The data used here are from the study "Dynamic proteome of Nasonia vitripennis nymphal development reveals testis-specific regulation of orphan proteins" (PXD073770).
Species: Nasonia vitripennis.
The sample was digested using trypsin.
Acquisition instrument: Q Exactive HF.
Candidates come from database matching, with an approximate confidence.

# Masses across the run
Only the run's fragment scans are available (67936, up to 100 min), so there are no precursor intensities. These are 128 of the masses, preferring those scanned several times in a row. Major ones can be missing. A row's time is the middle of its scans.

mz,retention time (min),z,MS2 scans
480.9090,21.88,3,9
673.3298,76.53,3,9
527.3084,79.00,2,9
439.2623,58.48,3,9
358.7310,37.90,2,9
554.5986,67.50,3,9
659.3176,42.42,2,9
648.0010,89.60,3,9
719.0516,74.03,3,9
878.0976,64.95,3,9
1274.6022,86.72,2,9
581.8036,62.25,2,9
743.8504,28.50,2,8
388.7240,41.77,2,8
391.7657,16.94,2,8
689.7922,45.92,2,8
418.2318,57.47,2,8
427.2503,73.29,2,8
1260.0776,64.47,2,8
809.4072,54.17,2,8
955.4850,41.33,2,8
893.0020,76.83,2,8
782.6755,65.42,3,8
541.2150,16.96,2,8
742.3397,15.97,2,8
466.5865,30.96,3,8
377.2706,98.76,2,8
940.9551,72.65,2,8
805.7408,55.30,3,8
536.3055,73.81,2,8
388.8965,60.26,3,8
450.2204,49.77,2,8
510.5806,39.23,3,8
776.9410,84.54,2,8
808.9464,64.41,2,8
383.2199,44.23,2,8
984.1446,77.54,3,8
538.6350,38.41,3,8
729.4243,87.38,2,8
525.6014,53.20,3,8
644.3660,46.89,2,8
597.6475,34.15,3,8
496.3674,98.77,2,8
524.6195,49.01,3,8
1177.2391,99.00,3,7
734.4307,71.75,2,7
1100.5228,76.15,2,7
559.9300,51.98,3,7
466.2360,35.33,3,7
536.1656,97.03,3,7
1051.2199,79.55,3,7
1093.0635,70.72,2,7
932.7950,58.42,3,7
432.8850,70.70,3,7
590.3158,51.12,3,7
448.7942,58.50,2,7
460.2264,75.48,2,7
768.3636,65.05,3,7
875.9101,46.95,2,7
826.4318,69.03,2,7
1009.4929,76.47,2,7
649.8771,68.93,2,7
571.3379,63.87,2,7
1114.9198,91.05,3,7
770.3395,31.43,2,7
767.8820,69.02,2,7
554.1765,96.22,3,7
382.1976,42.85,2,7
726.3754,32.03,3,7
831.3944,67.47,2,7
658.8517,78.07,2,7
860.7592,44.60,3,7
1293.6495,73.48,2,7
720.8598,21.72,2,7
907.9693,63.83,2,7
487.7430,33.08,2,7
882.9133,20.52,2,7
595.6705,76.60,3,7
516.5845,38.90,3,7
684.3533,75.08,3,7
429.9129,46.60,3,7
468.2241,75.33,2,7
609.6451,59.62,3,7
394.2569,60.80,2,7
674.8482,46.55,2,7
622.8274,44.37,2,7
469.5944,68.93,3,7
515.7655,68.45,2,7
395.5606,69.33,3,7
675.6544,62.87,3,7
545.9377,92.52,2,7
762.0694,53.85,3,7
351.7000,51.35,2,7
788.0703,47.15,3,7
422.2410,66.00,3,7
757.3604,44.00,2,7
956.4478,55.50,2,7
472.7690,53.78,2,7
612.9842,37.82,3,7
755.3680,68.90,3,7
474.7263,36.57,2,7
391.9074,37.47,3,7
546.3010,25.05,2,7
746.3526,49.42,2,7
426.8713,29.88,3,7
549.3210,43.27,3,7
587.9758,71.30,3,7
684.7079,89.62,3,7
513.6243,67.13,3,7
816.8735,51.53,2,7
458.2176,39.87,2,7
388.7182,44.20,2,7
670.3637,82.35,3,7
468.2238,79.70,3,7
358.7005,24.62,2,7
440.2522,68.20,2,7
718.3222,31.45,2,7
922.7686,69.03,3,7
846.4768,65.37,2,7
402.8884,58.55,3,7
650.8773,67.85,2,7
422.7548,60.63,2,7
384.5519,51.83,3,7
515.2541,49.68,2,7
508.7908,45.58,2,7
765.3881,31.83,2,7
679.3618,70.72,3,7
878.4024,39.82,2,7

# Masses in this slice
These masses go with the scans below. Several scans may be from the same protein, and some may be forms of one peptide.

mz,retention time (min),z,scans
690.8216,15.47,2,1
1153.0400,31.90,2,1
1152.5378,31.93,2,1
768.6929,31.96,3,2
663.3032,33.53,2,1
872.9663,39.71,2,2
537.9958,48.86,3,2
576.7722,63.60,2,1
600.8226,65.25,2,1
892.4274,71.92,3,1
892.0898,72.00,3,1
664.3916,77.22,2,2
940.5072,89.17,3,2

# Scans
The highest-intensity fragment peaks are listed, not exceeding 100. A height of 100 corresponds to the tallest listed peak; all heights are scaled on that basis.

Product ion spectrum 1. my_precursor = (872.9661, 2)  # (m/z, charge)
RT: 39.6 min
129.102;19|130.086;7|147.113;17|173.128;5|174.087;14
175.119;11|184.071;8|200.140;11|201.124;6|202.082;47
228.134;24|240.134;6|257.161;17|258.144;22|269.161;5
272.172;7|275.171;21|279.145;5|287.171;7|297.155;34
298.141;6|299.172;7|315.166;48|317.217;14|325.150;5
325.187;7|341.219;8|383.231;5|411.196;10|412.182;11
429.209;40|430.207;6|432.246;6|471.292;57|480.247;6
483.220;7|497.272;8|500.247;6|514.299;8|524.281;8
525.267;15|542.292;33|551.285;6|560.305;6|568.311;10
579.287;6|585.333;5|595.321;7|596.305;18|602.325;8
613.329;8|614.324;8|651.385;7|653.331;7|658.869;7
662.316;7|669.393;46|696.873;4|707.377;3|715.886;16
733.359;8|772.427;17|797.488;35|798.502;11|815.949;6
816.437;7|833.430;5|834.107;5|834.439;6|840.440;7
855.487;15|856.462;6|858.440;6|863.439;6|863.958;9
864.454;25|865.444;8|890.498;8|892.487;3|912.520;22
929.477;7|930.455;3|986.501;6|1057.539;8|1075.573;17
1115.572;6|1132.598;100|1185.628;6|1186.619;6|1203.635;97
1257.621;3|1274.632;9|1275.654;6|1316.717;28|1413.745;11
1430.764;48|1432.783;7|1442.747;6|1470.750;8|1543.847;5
Peptide candidates: {"NSINLAGYDKPTPVQK": 0.99}
Fragment ions: 129.10 y(1)-18, 130.09 y(1)-17, 147.11 y(1), 173.13 internal SI-28, 174.09 a(2), 184.07 b(2)-18, 200.14 internal IN-28, 201.12 internal SI, 202.08 b(2), 228.13 internal IN, 257.16 y(2)-18, 258.14 y(2)-17, 275.17 y(2), 287.17 a(3), 297.16 b(3)-18, 298.14 b(3)-17, 299.17 internal NLA, 315.17 b(3), 325.19 internal PVQ, 341.22 internal INL, 411.20 b(4)-18, 412.18 b(4)-17, 429.21 b(4), 471.29 y(4), 514.30 a(5), 524.28 b(5)-18, 525.27 b(5)-17, 542.29 b(5), 585.33 a(6), 595.32 b(6)-18, 596.31 b(6)-17, 602.33 y(11)^2, 613.33 b(6), 651.39 y(6)-18, 653.33 b(7)-17, 658.87 y(12)^2, 669.39 y(6), 707.38 y(13)-17^2, 715.89 y(13)^2, 772.43 y(14)^2, 797.49 y(7), 815.95 y(15)^2, 863.96 parent-18^2, 864.45 parent-17^2, 912.52 y(8), 1075.57 y(9), 1115.57 y(10)-17, 1132.60 y(10), 1185.63 y(11)-18, 1186.62 y(11)-17, 1203.64 y(11), 1274.63 b(12), 1316.72 y(12), 1413.75 y(13)-17, 1430.76 y(13), 1470.75 b(14), 1543.85 y(14)

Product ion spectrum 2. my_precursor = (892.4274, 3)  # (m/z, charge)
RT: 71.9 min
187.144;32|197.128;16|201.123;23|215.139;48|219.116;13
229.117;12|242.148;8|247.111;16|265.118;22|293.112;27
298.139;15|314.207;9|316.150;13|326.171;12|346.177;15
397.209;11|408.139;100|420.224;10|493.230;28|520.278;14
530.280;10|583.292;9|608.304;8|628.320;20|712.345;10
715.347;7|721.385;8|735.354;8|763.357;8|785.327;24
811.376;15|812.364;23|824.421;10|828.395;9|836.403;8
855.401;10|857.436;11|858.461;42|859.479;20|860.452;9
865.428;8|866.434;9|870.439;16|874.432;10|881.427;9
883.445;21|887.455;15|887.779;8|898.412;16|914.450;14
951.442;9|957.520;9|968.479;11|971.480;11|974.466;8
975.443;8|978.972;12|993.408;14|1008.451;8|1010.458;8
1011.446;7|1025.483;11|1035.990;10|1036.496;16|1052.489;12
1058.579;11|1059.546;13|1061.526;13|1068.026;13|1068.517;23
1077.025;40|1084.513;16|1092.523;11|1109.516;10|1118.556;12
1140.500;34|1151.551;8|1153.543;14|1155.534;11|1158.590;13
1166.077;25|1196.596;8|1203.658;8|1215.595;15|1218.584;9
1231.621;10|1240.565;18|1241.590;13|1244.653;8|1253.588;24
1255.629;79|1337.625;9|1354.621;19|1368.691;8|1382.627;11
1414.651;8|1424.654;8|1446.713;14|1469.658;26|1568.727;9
Peptide candidates: {"YEDIPVEASGEDIPPHISSFDEVK selected as M+2": 0.99}
Fragment ions: 265.12 a(2), 293.11 b(2), 326.17 internal DIP, 397.21 internal PVEA, 408.14 b(3), 628.32 y(11)^2, 811.38 y(7), 914.45 y(17)^2, 975.44 b(18)^2, 978.97 y(18)^2, 1061.53 y(9), 1068.03 y(20)-18^2, 1068.52 y(20)-17^2, 1077.03 y(20)^2, 1092.52 b(20)^2, 1158.59 y(10), 1255.63 y(11), 1368.69 y(12)

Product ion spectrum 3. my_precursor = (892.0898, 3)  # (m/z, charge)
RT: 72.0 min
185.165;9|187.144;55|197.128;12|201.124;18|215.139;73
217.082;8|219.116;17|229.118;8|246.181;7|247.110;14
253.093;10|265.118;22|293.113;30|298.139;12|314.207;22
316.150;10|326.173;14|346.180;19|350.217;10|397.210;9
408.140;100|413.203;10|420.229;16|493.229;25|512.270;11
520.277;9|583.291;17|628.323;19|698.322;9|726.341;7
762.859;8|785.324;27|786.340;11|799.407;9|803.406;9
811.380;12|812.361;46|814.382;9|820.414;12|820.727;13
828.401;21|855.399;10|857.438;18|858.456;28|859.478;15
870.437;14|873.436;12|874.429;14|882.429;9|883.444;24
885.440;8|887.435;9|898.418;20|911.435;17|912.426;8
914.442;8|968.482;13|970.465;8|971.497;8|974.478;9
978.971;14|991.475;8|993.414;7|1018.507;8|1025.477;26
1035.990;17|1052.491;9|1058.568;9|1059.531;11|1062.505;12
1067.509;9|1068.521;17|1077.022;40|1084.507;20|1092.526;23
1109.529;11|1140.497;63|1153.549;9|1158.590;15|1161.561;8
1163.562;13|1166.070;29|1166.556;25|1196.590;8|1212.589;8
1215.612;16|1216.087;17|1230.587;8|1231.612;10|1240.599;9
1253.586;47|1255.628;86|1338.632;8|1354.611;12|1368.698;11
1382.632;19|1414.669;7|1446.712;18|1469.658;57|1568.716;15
Peptide candidates: {"YEDIPVEASGEDIPPHISSFDEVK selected as M+1": 0.90}
Fragment ions: 246.18 y(2), 265.12 a(2), 293.11 b(2), 326.17 internal DIP, 397.21 internal PVEA, 408.14 b(3), 628.32 y(11)^2, 811.38 y(7), 914.44 y(17)^2, 978.97 y(18)^2, 1068.52 y(20)-17^2, 1077.02 y(20)^2, 1092.53 b(20)^2, 1158.59 y(10), 1255.63 y(11), 1368.70 y(12)

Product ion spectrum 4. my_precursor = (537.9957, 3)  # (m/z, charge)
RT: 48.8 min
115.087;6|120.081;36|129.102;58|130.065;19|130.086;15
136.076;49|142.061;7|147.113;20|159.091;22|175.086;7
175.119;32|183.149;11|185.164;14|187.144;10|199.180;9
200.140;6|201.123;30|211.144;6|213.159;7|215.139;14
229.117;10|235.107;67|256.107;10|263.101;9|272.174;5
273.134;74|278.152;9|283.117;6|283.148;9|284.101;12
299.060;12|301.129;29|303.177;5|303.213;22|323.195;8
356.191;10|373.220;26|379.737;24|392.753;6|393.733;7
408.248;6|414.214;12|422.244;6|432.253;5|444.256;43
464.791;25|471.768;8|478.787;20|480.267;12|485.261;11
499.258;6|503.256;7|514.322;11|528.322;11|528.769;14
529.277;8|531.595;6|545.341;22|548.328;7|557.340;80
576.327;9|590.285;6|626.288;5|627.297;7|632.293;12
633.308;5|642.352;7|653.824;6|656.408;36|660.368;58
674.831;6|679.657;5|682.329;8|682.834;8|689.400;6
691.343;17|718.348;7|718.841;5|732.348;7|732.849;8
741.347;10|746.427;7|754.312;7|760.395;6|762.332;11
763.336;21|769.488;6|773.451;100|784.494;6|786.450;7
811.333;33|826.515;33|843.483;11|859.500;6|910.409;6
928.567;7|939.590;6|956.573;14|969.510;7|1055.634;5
Peptide candidates: {"RKQYPLGLVLAPTR": 0.99}
Fragment ions: 136.08 Y immonium, 175.12 y(1), 356.19 y(3)-17, 373.22 y(3), 393.73 b(6)^2, 422.24 b(7)^2, 444.26 y(4), 478.79 b(8)^2, 528.32 b(9)^2, 548.33 a(4), 557.34 y(5), 576.33 b(4), 656.41 y(6), 769.49 y(7), 826.52 y(8), 843.48 b(7), 928.57 a(8), 939.59 y(9), 956.57 b(8), 1055.63 b(9)

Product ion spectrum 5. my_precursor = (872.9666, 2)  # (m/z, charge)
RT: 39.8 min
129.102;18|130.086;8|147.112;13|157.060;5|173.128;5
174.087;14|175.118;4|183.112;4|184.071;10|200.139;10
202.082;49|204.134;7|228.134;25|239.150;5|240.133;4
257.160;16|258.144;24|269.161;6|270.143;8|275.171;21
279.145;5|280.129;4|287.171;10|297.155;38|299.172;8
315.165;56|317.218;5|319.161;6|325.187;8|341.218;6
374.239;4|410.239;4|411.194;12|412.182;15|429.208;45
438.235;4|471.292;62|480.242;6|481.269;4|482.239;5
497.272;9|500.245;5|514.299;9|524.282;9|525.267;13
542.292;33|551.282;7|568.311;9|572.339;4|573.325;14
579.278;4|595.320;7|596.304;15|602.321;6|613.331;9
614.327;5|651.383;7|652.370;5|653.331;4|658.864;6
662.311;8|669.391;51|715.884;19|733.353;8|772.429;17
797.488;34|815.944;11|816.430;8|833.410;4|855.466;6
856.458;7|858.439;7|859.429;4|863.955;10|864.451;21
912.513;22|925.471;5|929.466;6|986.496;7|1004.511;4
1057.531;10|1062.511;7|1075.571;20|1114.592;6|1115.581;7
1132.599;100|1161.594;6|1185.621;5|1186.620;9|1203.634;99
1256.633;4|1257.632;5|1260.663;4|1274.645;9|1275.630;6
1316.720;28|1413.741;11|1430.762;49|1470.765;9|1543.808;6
Same precursor as scan 1 and at about the same time. Recurring here: that scan's y(11), y(11)^2, y(12), y(12)^2, y(13), y(13)^2, y(14)^2 and y(15)^2.
Peptide candidates: {"NSINLAGYDKPTPVQK": 0.99}
Fragment ions: 129.10 y(1)-18, 130.09 y(1)-17, 147.11 y(1), 174.09 a(2), 184.07 b(2)-18, 200.14 internal IN-28, 202.08 b(2), 228.13 internal IN, 257.16 y(2)-18, 258.14 y(2)-17, 275.17 y(2), 287.17 a(3), 297.16 b(3)-18, 299.17 internal NLA, 315.17 b(3), 325.19 internal PVQ, 341.22 internal INL, 374.24 y(3), 411.19 b(4)-18, 412.18 b(4)-17, 429.21 b(4), 471.29 y(4), 514.30 a(5), 524.28 b(5)-18, 525.27 b(5)-17, 542.29 b(5), 572.34 y(5), 595.32 b(6)-18, 596.30 b(6)-17, 602.32 y(11)^2, 613.33 b(6), 651.38 y(6)-18, 652.37 y(6)-17, 653.33 b(7)-17, 658.86 y(12)^2, 669.39 y(6), 715.88 y(13)^2, 772.43 y(14)^2, 797.49 y(7), 815.94 y(15)^2, 833.41 b(8), 863.96 parent-18^2, 864.45 parent-17^2, 912.51 y(8), 1075.57 y(9), 1114.59 y(10)-18, 1115.58 y(10)-17, 1132.60 y(10), 1185.62 y(11)-18, 1203.63 y(11), 1256.63 b(12)-18, 1257.63 b(12)-18 M+1, 1274.65 b(12), 1316.72 y(12), 1413.74 y(13)-17, 1430.76 y(13), 1470.77 b(14)

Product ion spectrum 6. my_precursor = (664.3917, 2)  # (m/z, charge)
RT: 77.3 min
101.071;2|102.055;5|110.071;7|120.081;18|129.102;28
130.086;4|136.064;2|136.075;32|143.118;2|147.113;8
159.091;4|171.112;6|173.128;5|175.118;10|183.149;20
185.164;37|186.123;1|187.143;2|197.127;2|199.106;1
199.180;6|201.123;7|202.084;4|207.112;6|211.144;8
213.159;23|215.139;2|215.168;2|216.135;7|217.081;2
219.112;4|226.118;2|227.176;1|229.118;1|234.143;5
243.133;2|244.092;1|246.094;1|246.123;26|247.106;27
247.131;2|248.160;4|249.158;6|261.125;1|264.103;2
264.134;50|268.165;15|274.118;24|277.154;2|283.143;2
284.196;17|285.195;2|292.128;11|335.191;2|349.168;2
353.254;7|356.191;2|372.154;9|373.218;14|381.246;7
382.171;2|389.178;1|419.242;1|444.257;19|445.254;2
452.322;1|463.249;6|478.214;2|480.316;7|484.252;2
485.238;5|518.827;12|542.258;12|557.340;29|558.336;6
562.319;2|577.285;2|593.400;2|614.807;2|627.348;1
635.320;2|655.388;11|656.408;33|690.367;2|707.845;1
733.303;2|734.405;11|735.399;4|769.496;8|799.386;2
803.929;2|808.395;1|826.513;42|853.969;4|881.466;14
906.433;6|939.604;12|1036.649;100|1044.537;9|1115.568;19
Against scan 4, the neutral mass is about 284.20 Da lighter. Shared peaks include that scan's y(1), y(3), y(4), y(5), y(6), y(7), y(8) and y(9). Shifted by that mass: scan 4's b(4) to 292.13 (b(2) here).
Peptide candidates: {"QYPLGLVLAPTR": 0.99}
Fragment ions: 101.07 a(1), 136.08 Y immonium, 143.12 internal LG-28, 171.11 internal LG, 175.12 y(1), 183.15 internal PL-28, 185.16 internal LV-28, 199.11 internal PT, 211.14 internal PL, 213.16 internal LV, 261.13 internal YP, 264.13 a(2), 268.17 internal PLG, 274.12 b(2)-18, 284.20 internal LGL, 292.13 b(2), 356.19 y(3)-17, 372.15 b(3)-17, 373.22 y(3), 381.25 internal PLGL, 389.18 b(3), 444.26 y(4), 480.32 internal PLGLV, 484.25 b(4)-18, 485.24 b(4)-17, 518.83 y(10)^2, 542.26 b(5)-17, 557.34 y(5), 593.40 internal PLGLVL, 655.39 parent-18^2, 656.41 y(6), 769.50 y(7), 826.51 y(8), 939.60 y(9), 1036.65 y(10)

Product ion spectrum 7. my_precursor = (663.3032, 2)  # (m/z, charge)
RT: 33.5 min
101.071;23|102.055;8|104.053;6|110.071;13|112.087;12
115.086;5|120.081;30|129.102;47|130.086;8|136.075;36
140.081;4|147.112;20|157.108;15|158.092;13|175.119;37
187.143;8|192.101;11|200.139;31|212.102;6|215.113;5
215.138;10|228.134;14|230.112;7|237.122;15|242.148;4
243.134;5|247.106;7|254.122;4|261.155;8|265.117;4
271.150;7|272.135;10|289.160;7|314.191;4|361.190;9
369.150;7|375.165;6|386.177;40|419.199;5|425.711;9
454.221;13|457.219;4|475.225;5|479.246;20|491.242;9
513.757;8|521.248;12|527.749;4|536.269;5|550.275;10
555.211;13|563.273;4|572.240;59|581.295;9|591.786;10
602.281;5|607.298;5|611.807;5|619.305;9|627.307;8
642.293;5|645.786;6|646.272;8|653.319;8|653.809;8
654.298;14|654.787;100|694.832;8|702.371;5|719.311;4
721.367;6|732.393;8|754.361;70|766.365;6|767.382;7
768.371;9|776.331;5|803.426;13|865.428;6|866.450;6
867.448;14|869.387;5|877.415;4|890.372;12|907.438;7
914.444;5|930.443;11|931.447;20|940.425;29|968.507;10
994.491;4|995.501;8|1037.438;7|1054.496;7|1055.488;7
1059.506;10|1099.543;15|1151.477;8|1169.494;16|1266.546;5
Peptide candidates: {"RNDADFGNFGGR": 0.99}
Fragment ions: 112.09 R-17 immonium, 120.08 F immonium, 157.11 y(1)-18, 158.09 y(1)-17, 175.12 y(1), 215.11 y(2)-17, 254.12 b(2)-17, 271.15 b(2), 272.14 y(3)-17, 289.16 y(3), 369.15 b(3)-17, 386.18 b(3), 419.20 y(4)-17, 457.22 b(4), 550.28 y(5), 555.21 b(5)-17, 572.24 b(5), 607.30 y(6), 654.30 parent-18^2, 654.79 parent-17^2, 719.31 b(6), 754.36 y(7), 776.33 b(7), 869.39 y(8), 890.37 b(8), 940.43 y(9), 1037.44 b(9), 1151.48 b(11), 1169.49 y(11)

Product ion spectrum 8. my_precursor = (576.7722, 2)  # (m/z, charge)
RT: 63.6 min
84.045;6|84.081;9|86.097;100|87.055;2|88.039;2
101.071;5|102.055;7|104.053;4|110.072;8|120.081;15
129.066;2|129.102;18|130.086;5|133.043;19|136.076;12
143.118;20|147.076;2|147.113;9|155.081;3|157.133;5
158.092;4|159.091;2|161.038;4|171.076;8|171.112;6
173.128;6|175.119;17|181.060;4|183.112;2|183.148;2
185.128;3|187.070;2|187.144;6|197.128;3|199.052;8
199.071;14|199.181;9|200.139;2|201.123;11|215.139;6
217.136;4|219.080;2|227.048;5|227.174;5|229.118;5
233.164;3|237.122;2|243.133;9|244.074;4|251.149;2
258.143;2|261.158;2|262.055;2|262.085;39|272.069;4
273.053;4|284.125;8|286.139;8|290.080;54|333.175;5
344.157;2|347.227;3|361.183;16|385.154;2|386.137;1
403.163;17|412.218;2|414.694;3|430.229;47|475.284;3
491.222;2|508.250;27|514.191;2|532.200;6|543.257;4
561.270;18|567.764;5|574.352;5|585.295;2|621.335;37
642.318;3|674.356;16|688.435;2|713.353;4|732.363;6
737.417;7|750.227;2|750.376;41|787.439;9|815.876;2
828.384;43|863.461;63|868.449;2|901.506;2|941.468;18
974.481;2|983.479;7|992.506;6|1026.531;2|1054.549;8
Peptide candidates: {"C[Carbamidomethyl]ELELFGER": 0.99}
Fragment ions: 84.05 E-18 immonium, 86.10 L/I immonium, 102.06 E immonium, 120.08 F immonium, 133.04 a(1), 158.09 y(1)-17, 175.12 y(1), 187.07 internal GE, 215.14 internal EL-28, 233.16 internal LF-28, 243.13 internal EL, 261.16 internal LF, 262.09 a(2), 272.07 b(2)-18, 290.08 b(2), 344.16 y(3)-17, 361.18 y(3), 385.15 b(3)-18, 403.16 b(3), 491.22 y(4)-17, 508.25 y(4), 514.19 b(4)-18, 567.76 parent-18^2, 621.34 y(5), 732.36 y(6)-18, 750.38 y(6), 863.46 y(7), 992.51 y(8)
Likely interfering peptide: ALRDEGADLLIMPGEK/3 at m/z 576.64, with 147.11 y(1), 185.13 b(2), 333.18 y(3), 430.23 y(4), 561.27 y(5), 585.30 b(5), 642.32 b(6), 674.36 y(6), 713.35 b(7), 787.44 y(7), 828.38 b(8), 941.47 b(9), 1054.55 b(10)

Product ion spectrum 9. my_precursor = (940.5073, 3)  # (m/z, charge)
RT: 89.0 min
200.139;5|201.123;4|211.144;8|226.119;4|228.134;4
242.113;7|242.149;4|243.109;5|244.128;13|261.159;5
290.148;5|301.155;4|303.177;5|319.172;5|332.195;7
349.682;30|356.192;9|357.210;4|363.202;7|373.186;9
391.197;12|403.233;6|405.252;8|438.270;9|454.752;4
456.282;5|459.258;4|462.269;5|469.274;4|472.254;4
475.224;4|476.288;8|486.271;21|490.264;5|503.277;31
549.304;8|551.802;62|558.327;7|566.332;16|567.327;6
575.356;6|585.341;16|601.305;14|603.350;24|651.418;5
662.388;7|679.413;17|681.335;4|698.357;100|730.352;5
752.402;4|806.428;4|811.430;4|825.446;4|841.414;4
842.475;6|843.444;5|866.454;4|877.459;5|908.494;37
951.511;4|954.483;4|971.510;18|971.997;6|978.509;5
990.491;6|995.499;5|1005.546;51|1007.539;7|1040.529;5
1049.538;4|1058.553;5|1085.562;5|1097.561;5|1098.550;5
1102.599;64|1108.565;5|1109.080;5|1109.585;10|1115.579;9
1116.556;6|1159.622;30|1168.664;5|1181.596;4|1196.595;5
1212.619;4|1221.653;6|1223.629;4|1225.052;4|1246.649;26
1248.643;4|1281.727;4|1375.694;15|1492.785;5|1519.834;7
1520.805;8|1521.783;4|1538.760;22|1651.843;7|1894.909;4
Peptide candidates: {"TAAFLVPILNQIYESGPPPLPPNASGR": 0.99}
Fragment ions: 200.14 internal LN-28, 211.14 internal PI, 226.12 b(3)-18, 228.13 internal LN, 242.11 internal SGP, 242.15 internal QI, 243.11 internal NQ, 244.13 b(3), 261.16 internal FL, 290.15 internal AAF, 301.16 y(6)^2, 319.17 y(3), 332.20 internal AFL, 349.68 y(7)^2, 356.19 internal LNQ, 363.20 a(4), 373.19 b(4)-18, 391.20 b(4), 403.23 internal AAFL, 405.25 internal PPPL, 438.27 internal PILN, 454.75 y(9)^2, 469.27 internal ILNQ, 486.27 b(5)-18, 503.28 y(10)^2, 551.80 y(11)^2, 566.33 internal PILNQ, 575.36 a(6), 585.34 b(6)-18, 601.31 y(6), 603.35 b(6), 679.41 internal PILNQI, 681.34 y(7)-17, 698.36 y(7), 908.49 y(9), 995.50 y(19)-17^2, 1005.55 y(10), 1102.60 y(11), 1109.08 y(21)^2, 1109.59 y(21)^2 M+1, 1159.62 y(12), 1168.66 b(11), 1246.65 y(13), 1375.69 y(14), 1538.76 y(15), 1651.84 y(16)

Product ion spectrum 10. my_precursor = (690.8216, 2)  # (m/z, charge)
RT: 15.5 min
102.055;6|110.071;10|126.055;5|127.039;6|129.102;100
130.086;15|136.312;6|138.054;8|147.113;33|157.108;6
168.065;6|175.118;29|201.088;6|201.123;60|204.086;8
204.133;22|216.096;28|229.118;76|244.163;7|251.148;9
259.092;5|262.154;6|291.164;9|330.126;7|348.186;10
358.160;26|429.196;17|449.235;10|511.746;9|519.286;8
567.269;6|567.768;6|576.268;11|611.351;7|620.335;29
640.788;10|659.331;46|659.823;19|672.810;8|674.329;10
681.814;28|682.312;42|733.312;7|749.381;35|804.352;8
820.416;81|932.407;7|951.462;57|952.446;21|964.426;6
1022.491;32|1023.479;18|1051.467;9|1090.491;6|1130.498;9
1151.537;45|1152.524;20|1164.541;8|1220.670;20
Peptide candidates: {"RDVMAC[Carbamidomethyl]AQTGSGK": 0.99}
Fragment ions: 129.10 y(1)-18, 130.09 y(1)-17, 147.11 y(1), 204.13 y(2), 291.16 y(3), 348.19 y(4), 358.16 b(6)-18^2, 449.24 y(5), 681.81 parent-18^2, 682.31 parent-17^2, 733.31 b(6), 804.35 b(7), 932.41 b(8), 1090.49 b(10)

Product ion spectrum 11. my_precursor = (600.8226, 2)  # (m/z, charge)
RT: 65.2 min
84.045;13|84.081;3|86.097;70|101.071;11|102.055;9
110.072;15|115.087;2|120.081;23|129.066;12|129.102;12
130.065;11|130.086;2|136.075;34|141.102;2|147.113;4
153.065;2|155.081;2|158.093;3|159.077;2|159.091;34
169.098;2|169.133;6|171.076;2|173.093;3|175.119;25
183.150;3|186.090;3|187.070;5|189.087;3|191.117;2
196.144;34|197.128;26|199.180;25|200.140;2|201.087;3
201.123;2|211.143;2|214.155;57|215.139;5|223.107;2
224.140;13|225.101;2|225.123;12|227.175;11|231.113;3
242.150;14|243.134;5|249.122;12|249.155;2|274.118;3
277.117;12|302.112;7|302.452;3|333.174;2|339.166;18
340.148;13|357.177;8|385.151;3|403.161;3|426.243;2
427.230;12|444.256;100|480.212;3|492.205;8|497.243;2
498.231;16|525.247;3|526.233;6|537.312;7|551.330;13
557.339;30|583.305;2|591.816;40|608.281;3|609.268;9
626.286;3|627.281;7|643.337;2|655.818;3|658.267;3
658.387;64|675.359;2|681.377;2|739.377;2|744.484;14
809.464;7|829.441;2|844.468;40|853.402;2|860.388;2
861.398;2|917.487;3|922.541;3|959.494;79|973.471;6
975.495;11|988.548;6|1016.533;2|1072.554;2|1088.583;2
Peptide candidates: {"QIDWTIPTAR": 0.99}
Fragment ions: 84.05 Q-17 immonium, 86.10 L/I immonium, 101.07 a(1), 155.08 internal TA-18, 158.09 y(1)-17, 159.09 W immonium, 173.09 internal TA, 175.12 y(1), 183.15 internal IP-28, 197.13 internal TI-18, 211.14 internal IP, 214.16 a(2), 215.14 internal TI, 224.14 b(2)-18, 225.12 b(2)-17, 242.15 b(2), 274.12 internal DW-28, 302.11 internal DW, 339.17 b(3)-18, 340.15 b(3)-17, 357.18 b(3), 385.15 internal DWT-18, 403.16 internal DWT, 426.24 y(4)-18, 427.23 y(4)-17, 444.26 y(4), 525.25 b(4)-18, 526.23 b(4)-17, 557.34 y(5), 591.82 parent-18^2, 627.28 b(5)-17, 658.39 y(6), 739.38 b(6)-18, 844.47 y(7), 959.49 y(8)

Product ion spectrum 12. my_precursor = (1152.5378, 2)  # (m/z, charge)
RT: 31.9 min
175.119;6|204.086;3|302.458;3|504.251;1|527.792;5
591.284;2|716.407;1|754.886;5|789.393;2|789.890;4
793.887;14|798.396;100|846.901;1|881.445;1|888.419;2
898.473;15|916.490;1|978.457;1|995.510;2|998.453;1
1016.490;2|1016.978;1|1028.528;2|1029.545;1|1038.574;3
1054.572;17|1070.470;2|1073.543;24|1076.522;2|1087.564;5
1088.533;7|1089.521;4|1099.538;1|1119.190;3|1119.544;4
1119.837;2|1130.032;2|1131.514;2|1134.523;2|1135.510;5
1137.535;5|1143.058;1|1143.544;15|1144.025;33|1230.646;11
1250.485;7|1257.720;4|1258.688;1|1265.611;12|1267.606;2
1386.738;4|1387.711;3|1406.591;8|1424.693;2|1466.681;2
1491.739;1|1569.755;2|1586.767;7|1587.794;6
Peptide candidates: {"SANSFSDSPQGGDRPPLSSQGGR": 0.90}
Fragment ions: 175.12 y(1), 504.25 y(5), 591.28 y(6), 754.89 y(15)^2, 789.39 y(16)-18^2, 789.89 y(16)-17^2, 798.40 y(16)^2, 846.90 y(17)-18^2, 881.45 y(9)-17, 898.47 y(9), 1054.57 y(10), 1144.03 parent-17^2, 1250.49 b(13), 1406.59 b(14), 1491.74 y(15)-17

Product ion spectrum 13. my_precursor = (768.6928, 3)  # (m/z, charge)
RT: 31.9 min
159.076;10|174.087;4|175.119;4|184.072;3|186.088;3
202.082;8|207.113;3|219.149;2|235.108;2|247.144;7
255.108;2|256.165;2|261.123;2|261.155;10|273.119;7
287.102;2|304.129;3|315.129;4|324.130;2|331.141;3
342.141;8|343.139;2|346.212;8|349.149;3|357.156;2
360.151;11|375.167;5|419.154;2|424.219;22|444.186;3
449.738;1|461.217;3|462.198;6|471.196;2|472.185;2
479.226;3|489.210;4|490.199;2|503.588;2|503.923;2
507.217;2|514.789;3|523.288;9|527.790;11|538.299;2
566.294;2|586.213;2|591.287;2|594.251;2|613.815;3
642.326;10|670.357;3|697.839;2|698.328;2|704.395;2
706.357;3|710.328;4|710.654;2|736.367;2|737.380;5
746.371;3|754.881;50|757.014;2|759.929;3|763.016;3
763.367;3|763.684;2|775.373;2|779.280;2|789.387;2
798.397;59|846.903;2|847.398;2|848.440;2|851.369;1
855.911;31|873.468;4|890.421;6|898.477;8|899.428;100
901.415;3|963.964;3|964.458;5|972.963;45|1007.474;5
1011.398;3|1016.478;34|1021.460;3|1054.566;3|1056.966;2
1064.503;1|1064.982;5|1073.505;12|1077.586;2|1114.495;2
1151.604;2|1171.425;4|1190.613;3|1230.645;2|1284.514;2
Same neutral mass as scan 12, in a different charge state and at about the same time. Shared peaks include that scan's y(1), y(6), y(9), y(10), y(15)^2 and y(16)^2.
Peptide candidates: {"SANSFSDSPQGGDRPPLSSQGGR": 0.99}
Fragment ions: 159.08 b(2), 174.09 internal NS-28, 175.12 y(1), 184.07 internal NS-18, 186.09 internal AN, 202.08 internal NS, 207.11 internal SF-28, 235.11 internal SF, 255.11 b(3)-18, 273.12 b(3), 331.14 internal NSF-18, 342.14 b(4)-18, 349.15 internal NSF, 360.15 b(4), 449.74 y(9)^2, 479.23 a(5), 489.21 b(5)-18, 507.22 b(5), 527.79 y(10)^2, 591.29 y(6), 594.25 b(6), 613.82 y(12)^2, 642.33 y(13)^2, 697.84 y(14)-17^2, 706.36 y(14)^2, 746.37 y(15)-17^2, 754.88 y(15)^2, 763.02 parent-17^3, 779.28 b(8)-17, 789.39 y(16)-18^2, 798.40 y(16)^2, 846.90 y(17)-18^2, 847.40 y(17)-17^2, 855.91 y(17)^2, 890.42 y(18)-18^2, 898.48 y(9), 899.43 y(18)^2, 963.96 y(19)-18^2, 964.46 y(19)-18^2 M+1, 972.96 y(19)^2, 1007.47 y(20)-18^2, 1016.48 y(20)^2, 1054.57 y(10), 1056.97 b(22)-17^2, 1064.98 y(21)-17^2, 1073.51 y(21)^2

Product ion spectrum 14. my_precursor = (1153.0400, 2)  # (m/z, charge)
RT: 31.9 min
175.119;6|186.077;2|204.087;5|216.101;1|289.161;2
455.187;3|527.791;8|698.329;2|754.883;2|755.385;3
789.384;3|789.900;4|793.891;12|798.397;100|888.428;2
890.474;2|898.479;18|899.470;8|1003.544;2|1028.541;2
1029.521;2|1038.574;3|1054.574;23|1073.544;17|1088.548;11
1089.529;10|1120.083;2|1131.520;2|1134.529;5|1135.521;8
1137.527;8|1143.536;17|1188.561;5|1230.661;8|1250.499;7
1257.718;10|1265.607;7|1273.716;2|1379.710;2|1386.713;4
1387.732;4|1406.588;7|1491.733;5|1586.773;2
Peptide candidates: {"SANSFSDSPQGGDRPPLSSQGGR selected as M+1": 0.90}
Fragment ions: 175.12 y(1), 289.16 y(3), 455.19 internal PQGGD, 754.88 y(15)^2, 755.39 y(15)^2 M+1, 789.38 y(16)-18^2, 789.90 y(16)-17^2, 798.40 y(16)^2, 898.48 y(9), 1054.57 y(10), 1143.54 parent-18^2, 1250.50 b(13), 1406.59 b(14), 1491.73 y(15)-17

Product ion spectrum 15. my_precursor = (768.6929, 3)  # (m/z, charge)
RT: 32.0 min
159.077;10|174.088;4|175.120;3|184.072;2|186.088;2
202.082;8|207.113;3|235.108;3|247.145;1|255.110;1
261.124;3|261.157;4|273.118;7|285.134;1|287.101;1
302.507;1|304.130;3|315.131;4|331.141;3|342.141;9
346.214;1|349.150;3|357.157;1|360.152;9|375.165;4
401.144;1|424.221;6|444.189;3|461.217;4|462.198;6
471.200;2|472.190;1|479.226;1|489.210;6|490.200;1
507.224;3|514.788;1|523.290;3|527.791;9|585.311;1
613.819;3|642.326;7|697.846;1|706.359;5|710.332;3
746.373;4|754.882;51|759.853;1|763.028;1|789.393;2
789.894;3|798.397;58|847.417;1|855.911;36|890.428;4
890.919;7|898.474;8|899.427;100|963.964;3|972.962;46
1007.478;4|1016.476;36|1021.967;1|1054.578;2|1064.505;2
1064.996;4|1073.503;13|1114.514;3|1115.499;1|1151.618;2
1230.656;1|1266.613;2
The same precursor as scan 13 and at about the same time. Shared peaks include that scan's y(14)^2, y(15)^2, y(16)^2, y(17)^2, y(18)^2, y(19)^2, y(20)^2 and y(21)^2.
Peptide candidates: {"SANSFSDSPQGGDRPPLSSQGGR": 0.99}
Fragment ions: 159.08 b(2), 174.09 internal NS-28, 175.12 y(1), 184.07 internal NS-18, 186.09 internal AN, 202.08 internal NS, 207.11 internal SF-28, 235.11 internal SF, 255.11 b(3)-18, 273.12 b(3), 331.14 internal NSF-18, 342.14 b(4)-18, 349.15 internal NSF, 360.15 b(4), 479.23 a(5), 489.21 b(5)-18, 490.20 b(5)-17, 507.22 b(5), 527.79 y(10)^2, 585.31 y(11)^2, 613.82 y(12)^2, 642.33 y(13)^2, 697.85 y(14)-17^2, 706.36 y(14)^2, 746.37 y(15)-17^2, 754.88 y(15)^2, 789.39 y(16)-18^2, 789.89 y(16)-17^2, 798.40 y(16)^2, 855.91 y(17)^2, 890.43 y(18)-18^2, 890.92 y(18)-17^2, 898.47 y(9), 899.43 y(18)^2, 963.96 y(19)-18^2, 972.96 y(19)^2, 1007.48 y(20)-18^2, 1016.48 y(20)^2, 1054.58 y(10), 1064.51 y(21)-18^2, 1065.00 y(21)-17^2, 1073.50 y(21)^2, 1266.61 y(13)-17

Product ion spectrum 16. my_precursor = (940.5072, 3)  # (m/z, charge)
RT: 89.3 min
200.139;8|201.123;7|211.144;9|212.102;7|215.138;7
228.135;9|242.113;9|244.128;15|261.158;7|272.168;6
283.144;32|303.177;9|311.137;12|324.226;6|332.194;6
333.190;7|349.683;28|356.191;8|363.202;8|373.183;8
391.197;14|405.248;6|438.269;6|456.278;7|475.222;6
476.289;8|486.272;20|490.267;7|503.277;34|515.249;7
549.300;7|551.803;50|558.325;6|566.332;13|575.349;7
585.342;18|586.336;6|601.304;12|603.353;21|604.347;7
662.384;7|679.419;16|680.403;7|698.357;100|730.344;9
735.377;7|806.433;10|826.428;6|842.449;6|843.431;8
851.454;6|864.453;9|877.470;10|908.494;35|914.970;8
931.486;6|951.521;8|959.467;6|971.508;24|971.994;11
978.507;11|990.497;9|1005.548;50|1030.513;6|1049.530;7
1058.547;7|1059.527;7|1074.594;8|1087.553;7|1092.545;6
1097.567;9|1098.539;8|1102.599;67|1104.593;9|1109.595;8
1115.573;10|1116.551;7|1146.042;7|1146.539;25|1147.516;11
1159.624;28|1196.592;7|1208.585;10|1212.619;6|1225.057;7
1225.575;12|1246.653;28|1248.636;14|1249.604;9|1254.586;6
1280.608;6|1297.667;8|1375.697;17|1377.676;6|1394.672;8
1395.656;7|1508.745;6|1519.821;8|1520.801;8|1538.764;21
The same precursor as scan 9 and at about the same time. Recurring here: scan 9's y(10), y(10)^2, y(11), y(11)^2, y(12), y(13), y(14) and y(15).
Peptide candidates: {"TAAFLVPILNQIYESGPPPLPPNASGR": 0.99}
Fragment ions: 200.14 internal LN-28, 211.14 internal PI, 212.10 internal PN, 228.14 internal LN, 242.11 internal SGP, 244.13 b(3), 261.16 internal FL, 324.23 internal PIL, 332.19 internal AFL, 349.68 y(7)^2, 356.19 internal LNQ, 363.20 a(4), 373.18 b(4)-18, 391.20 b(4), 405.25 internal PPPL, 438.27 internal PILN, 486.27 b(5)-18, 503.28 y(10)^2, 551.80 y(11)^2, 566.33 internal PILNQ, 585.34 b(6)-18, 601.30 y(6), 603.35 b(6), 698.36 y(7), 826.43 y(16)^2, 908.49 y(9), 1005.55 y(10), 1102.60 y(11), 1159.62 y(12), 1246.65 y(13), 1375.70 y(14), 1538.76 y(15)

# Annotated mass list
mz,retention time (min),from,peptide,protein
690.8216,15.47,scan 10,RDVMAC[Carbamidomethyl]AQTGSGK,RNA helicase (A0A7M7TC70)
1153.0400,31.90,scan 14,SANSFSDSPQGGDRPPLSSQGGR selected as M+1,RNA helicase (A0A7M7TC70)
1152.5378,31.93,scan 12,SANSFSDSPQGGDRPPLSSQGGR,RNA helicase (A0A7M7TC70)
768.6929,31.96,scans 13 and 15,SANSFSDSPQGGDRPPLSSQGGR,RNA helicase (A0A7M7TC70)
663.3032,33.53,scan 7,RNDADFGNFGGR,RNA helicase (A0A7M7TC70)
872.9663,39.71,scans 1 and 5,NSINLAGYDKPTPVQK,RNA helicase (A0A7M7TC70)
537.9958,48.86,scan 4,RKQYPLGLVLAPTR,RNA helicase (A0A7M7TC70)
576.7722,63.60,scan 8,C[Carbamidomethyl]ELELFGER,RNA helicase (A0A7M7TC70)
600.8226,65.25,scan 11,QIDWTIPTAR,RNA helicase (A0A7M7TC70)
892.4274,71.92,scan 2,YEDIPVEASGEDIPPHISSFDEVK selected as M+2,RNA helicase (A0A7M7TC70)
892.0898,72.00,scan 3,YEDIPVEASGEDIPPHISSFDEVK selected as M+1,RNA helicase (A0A7M7TC70)
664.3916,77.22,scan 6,QYPLGLVLAPTR,RNA helicase (A0A7M7TC70)
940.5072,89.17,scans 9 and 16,TAAFLVPILNQIYESGPPPLPPNASGR,RNA helicase (A0A7M7TC70)

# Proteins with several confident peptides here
- Scans 1, 2, 3, 4, 5, 6, 7, 8, 9, 10, 11, 12, 13, 14, 15 and 16: 10 peptides of RNA helicase (A0A7M7TC70). These scans cover residues 41-63, 93-104, 175-184, 188-196, 205-228, 235-250 and 260-313 of its 704 residues.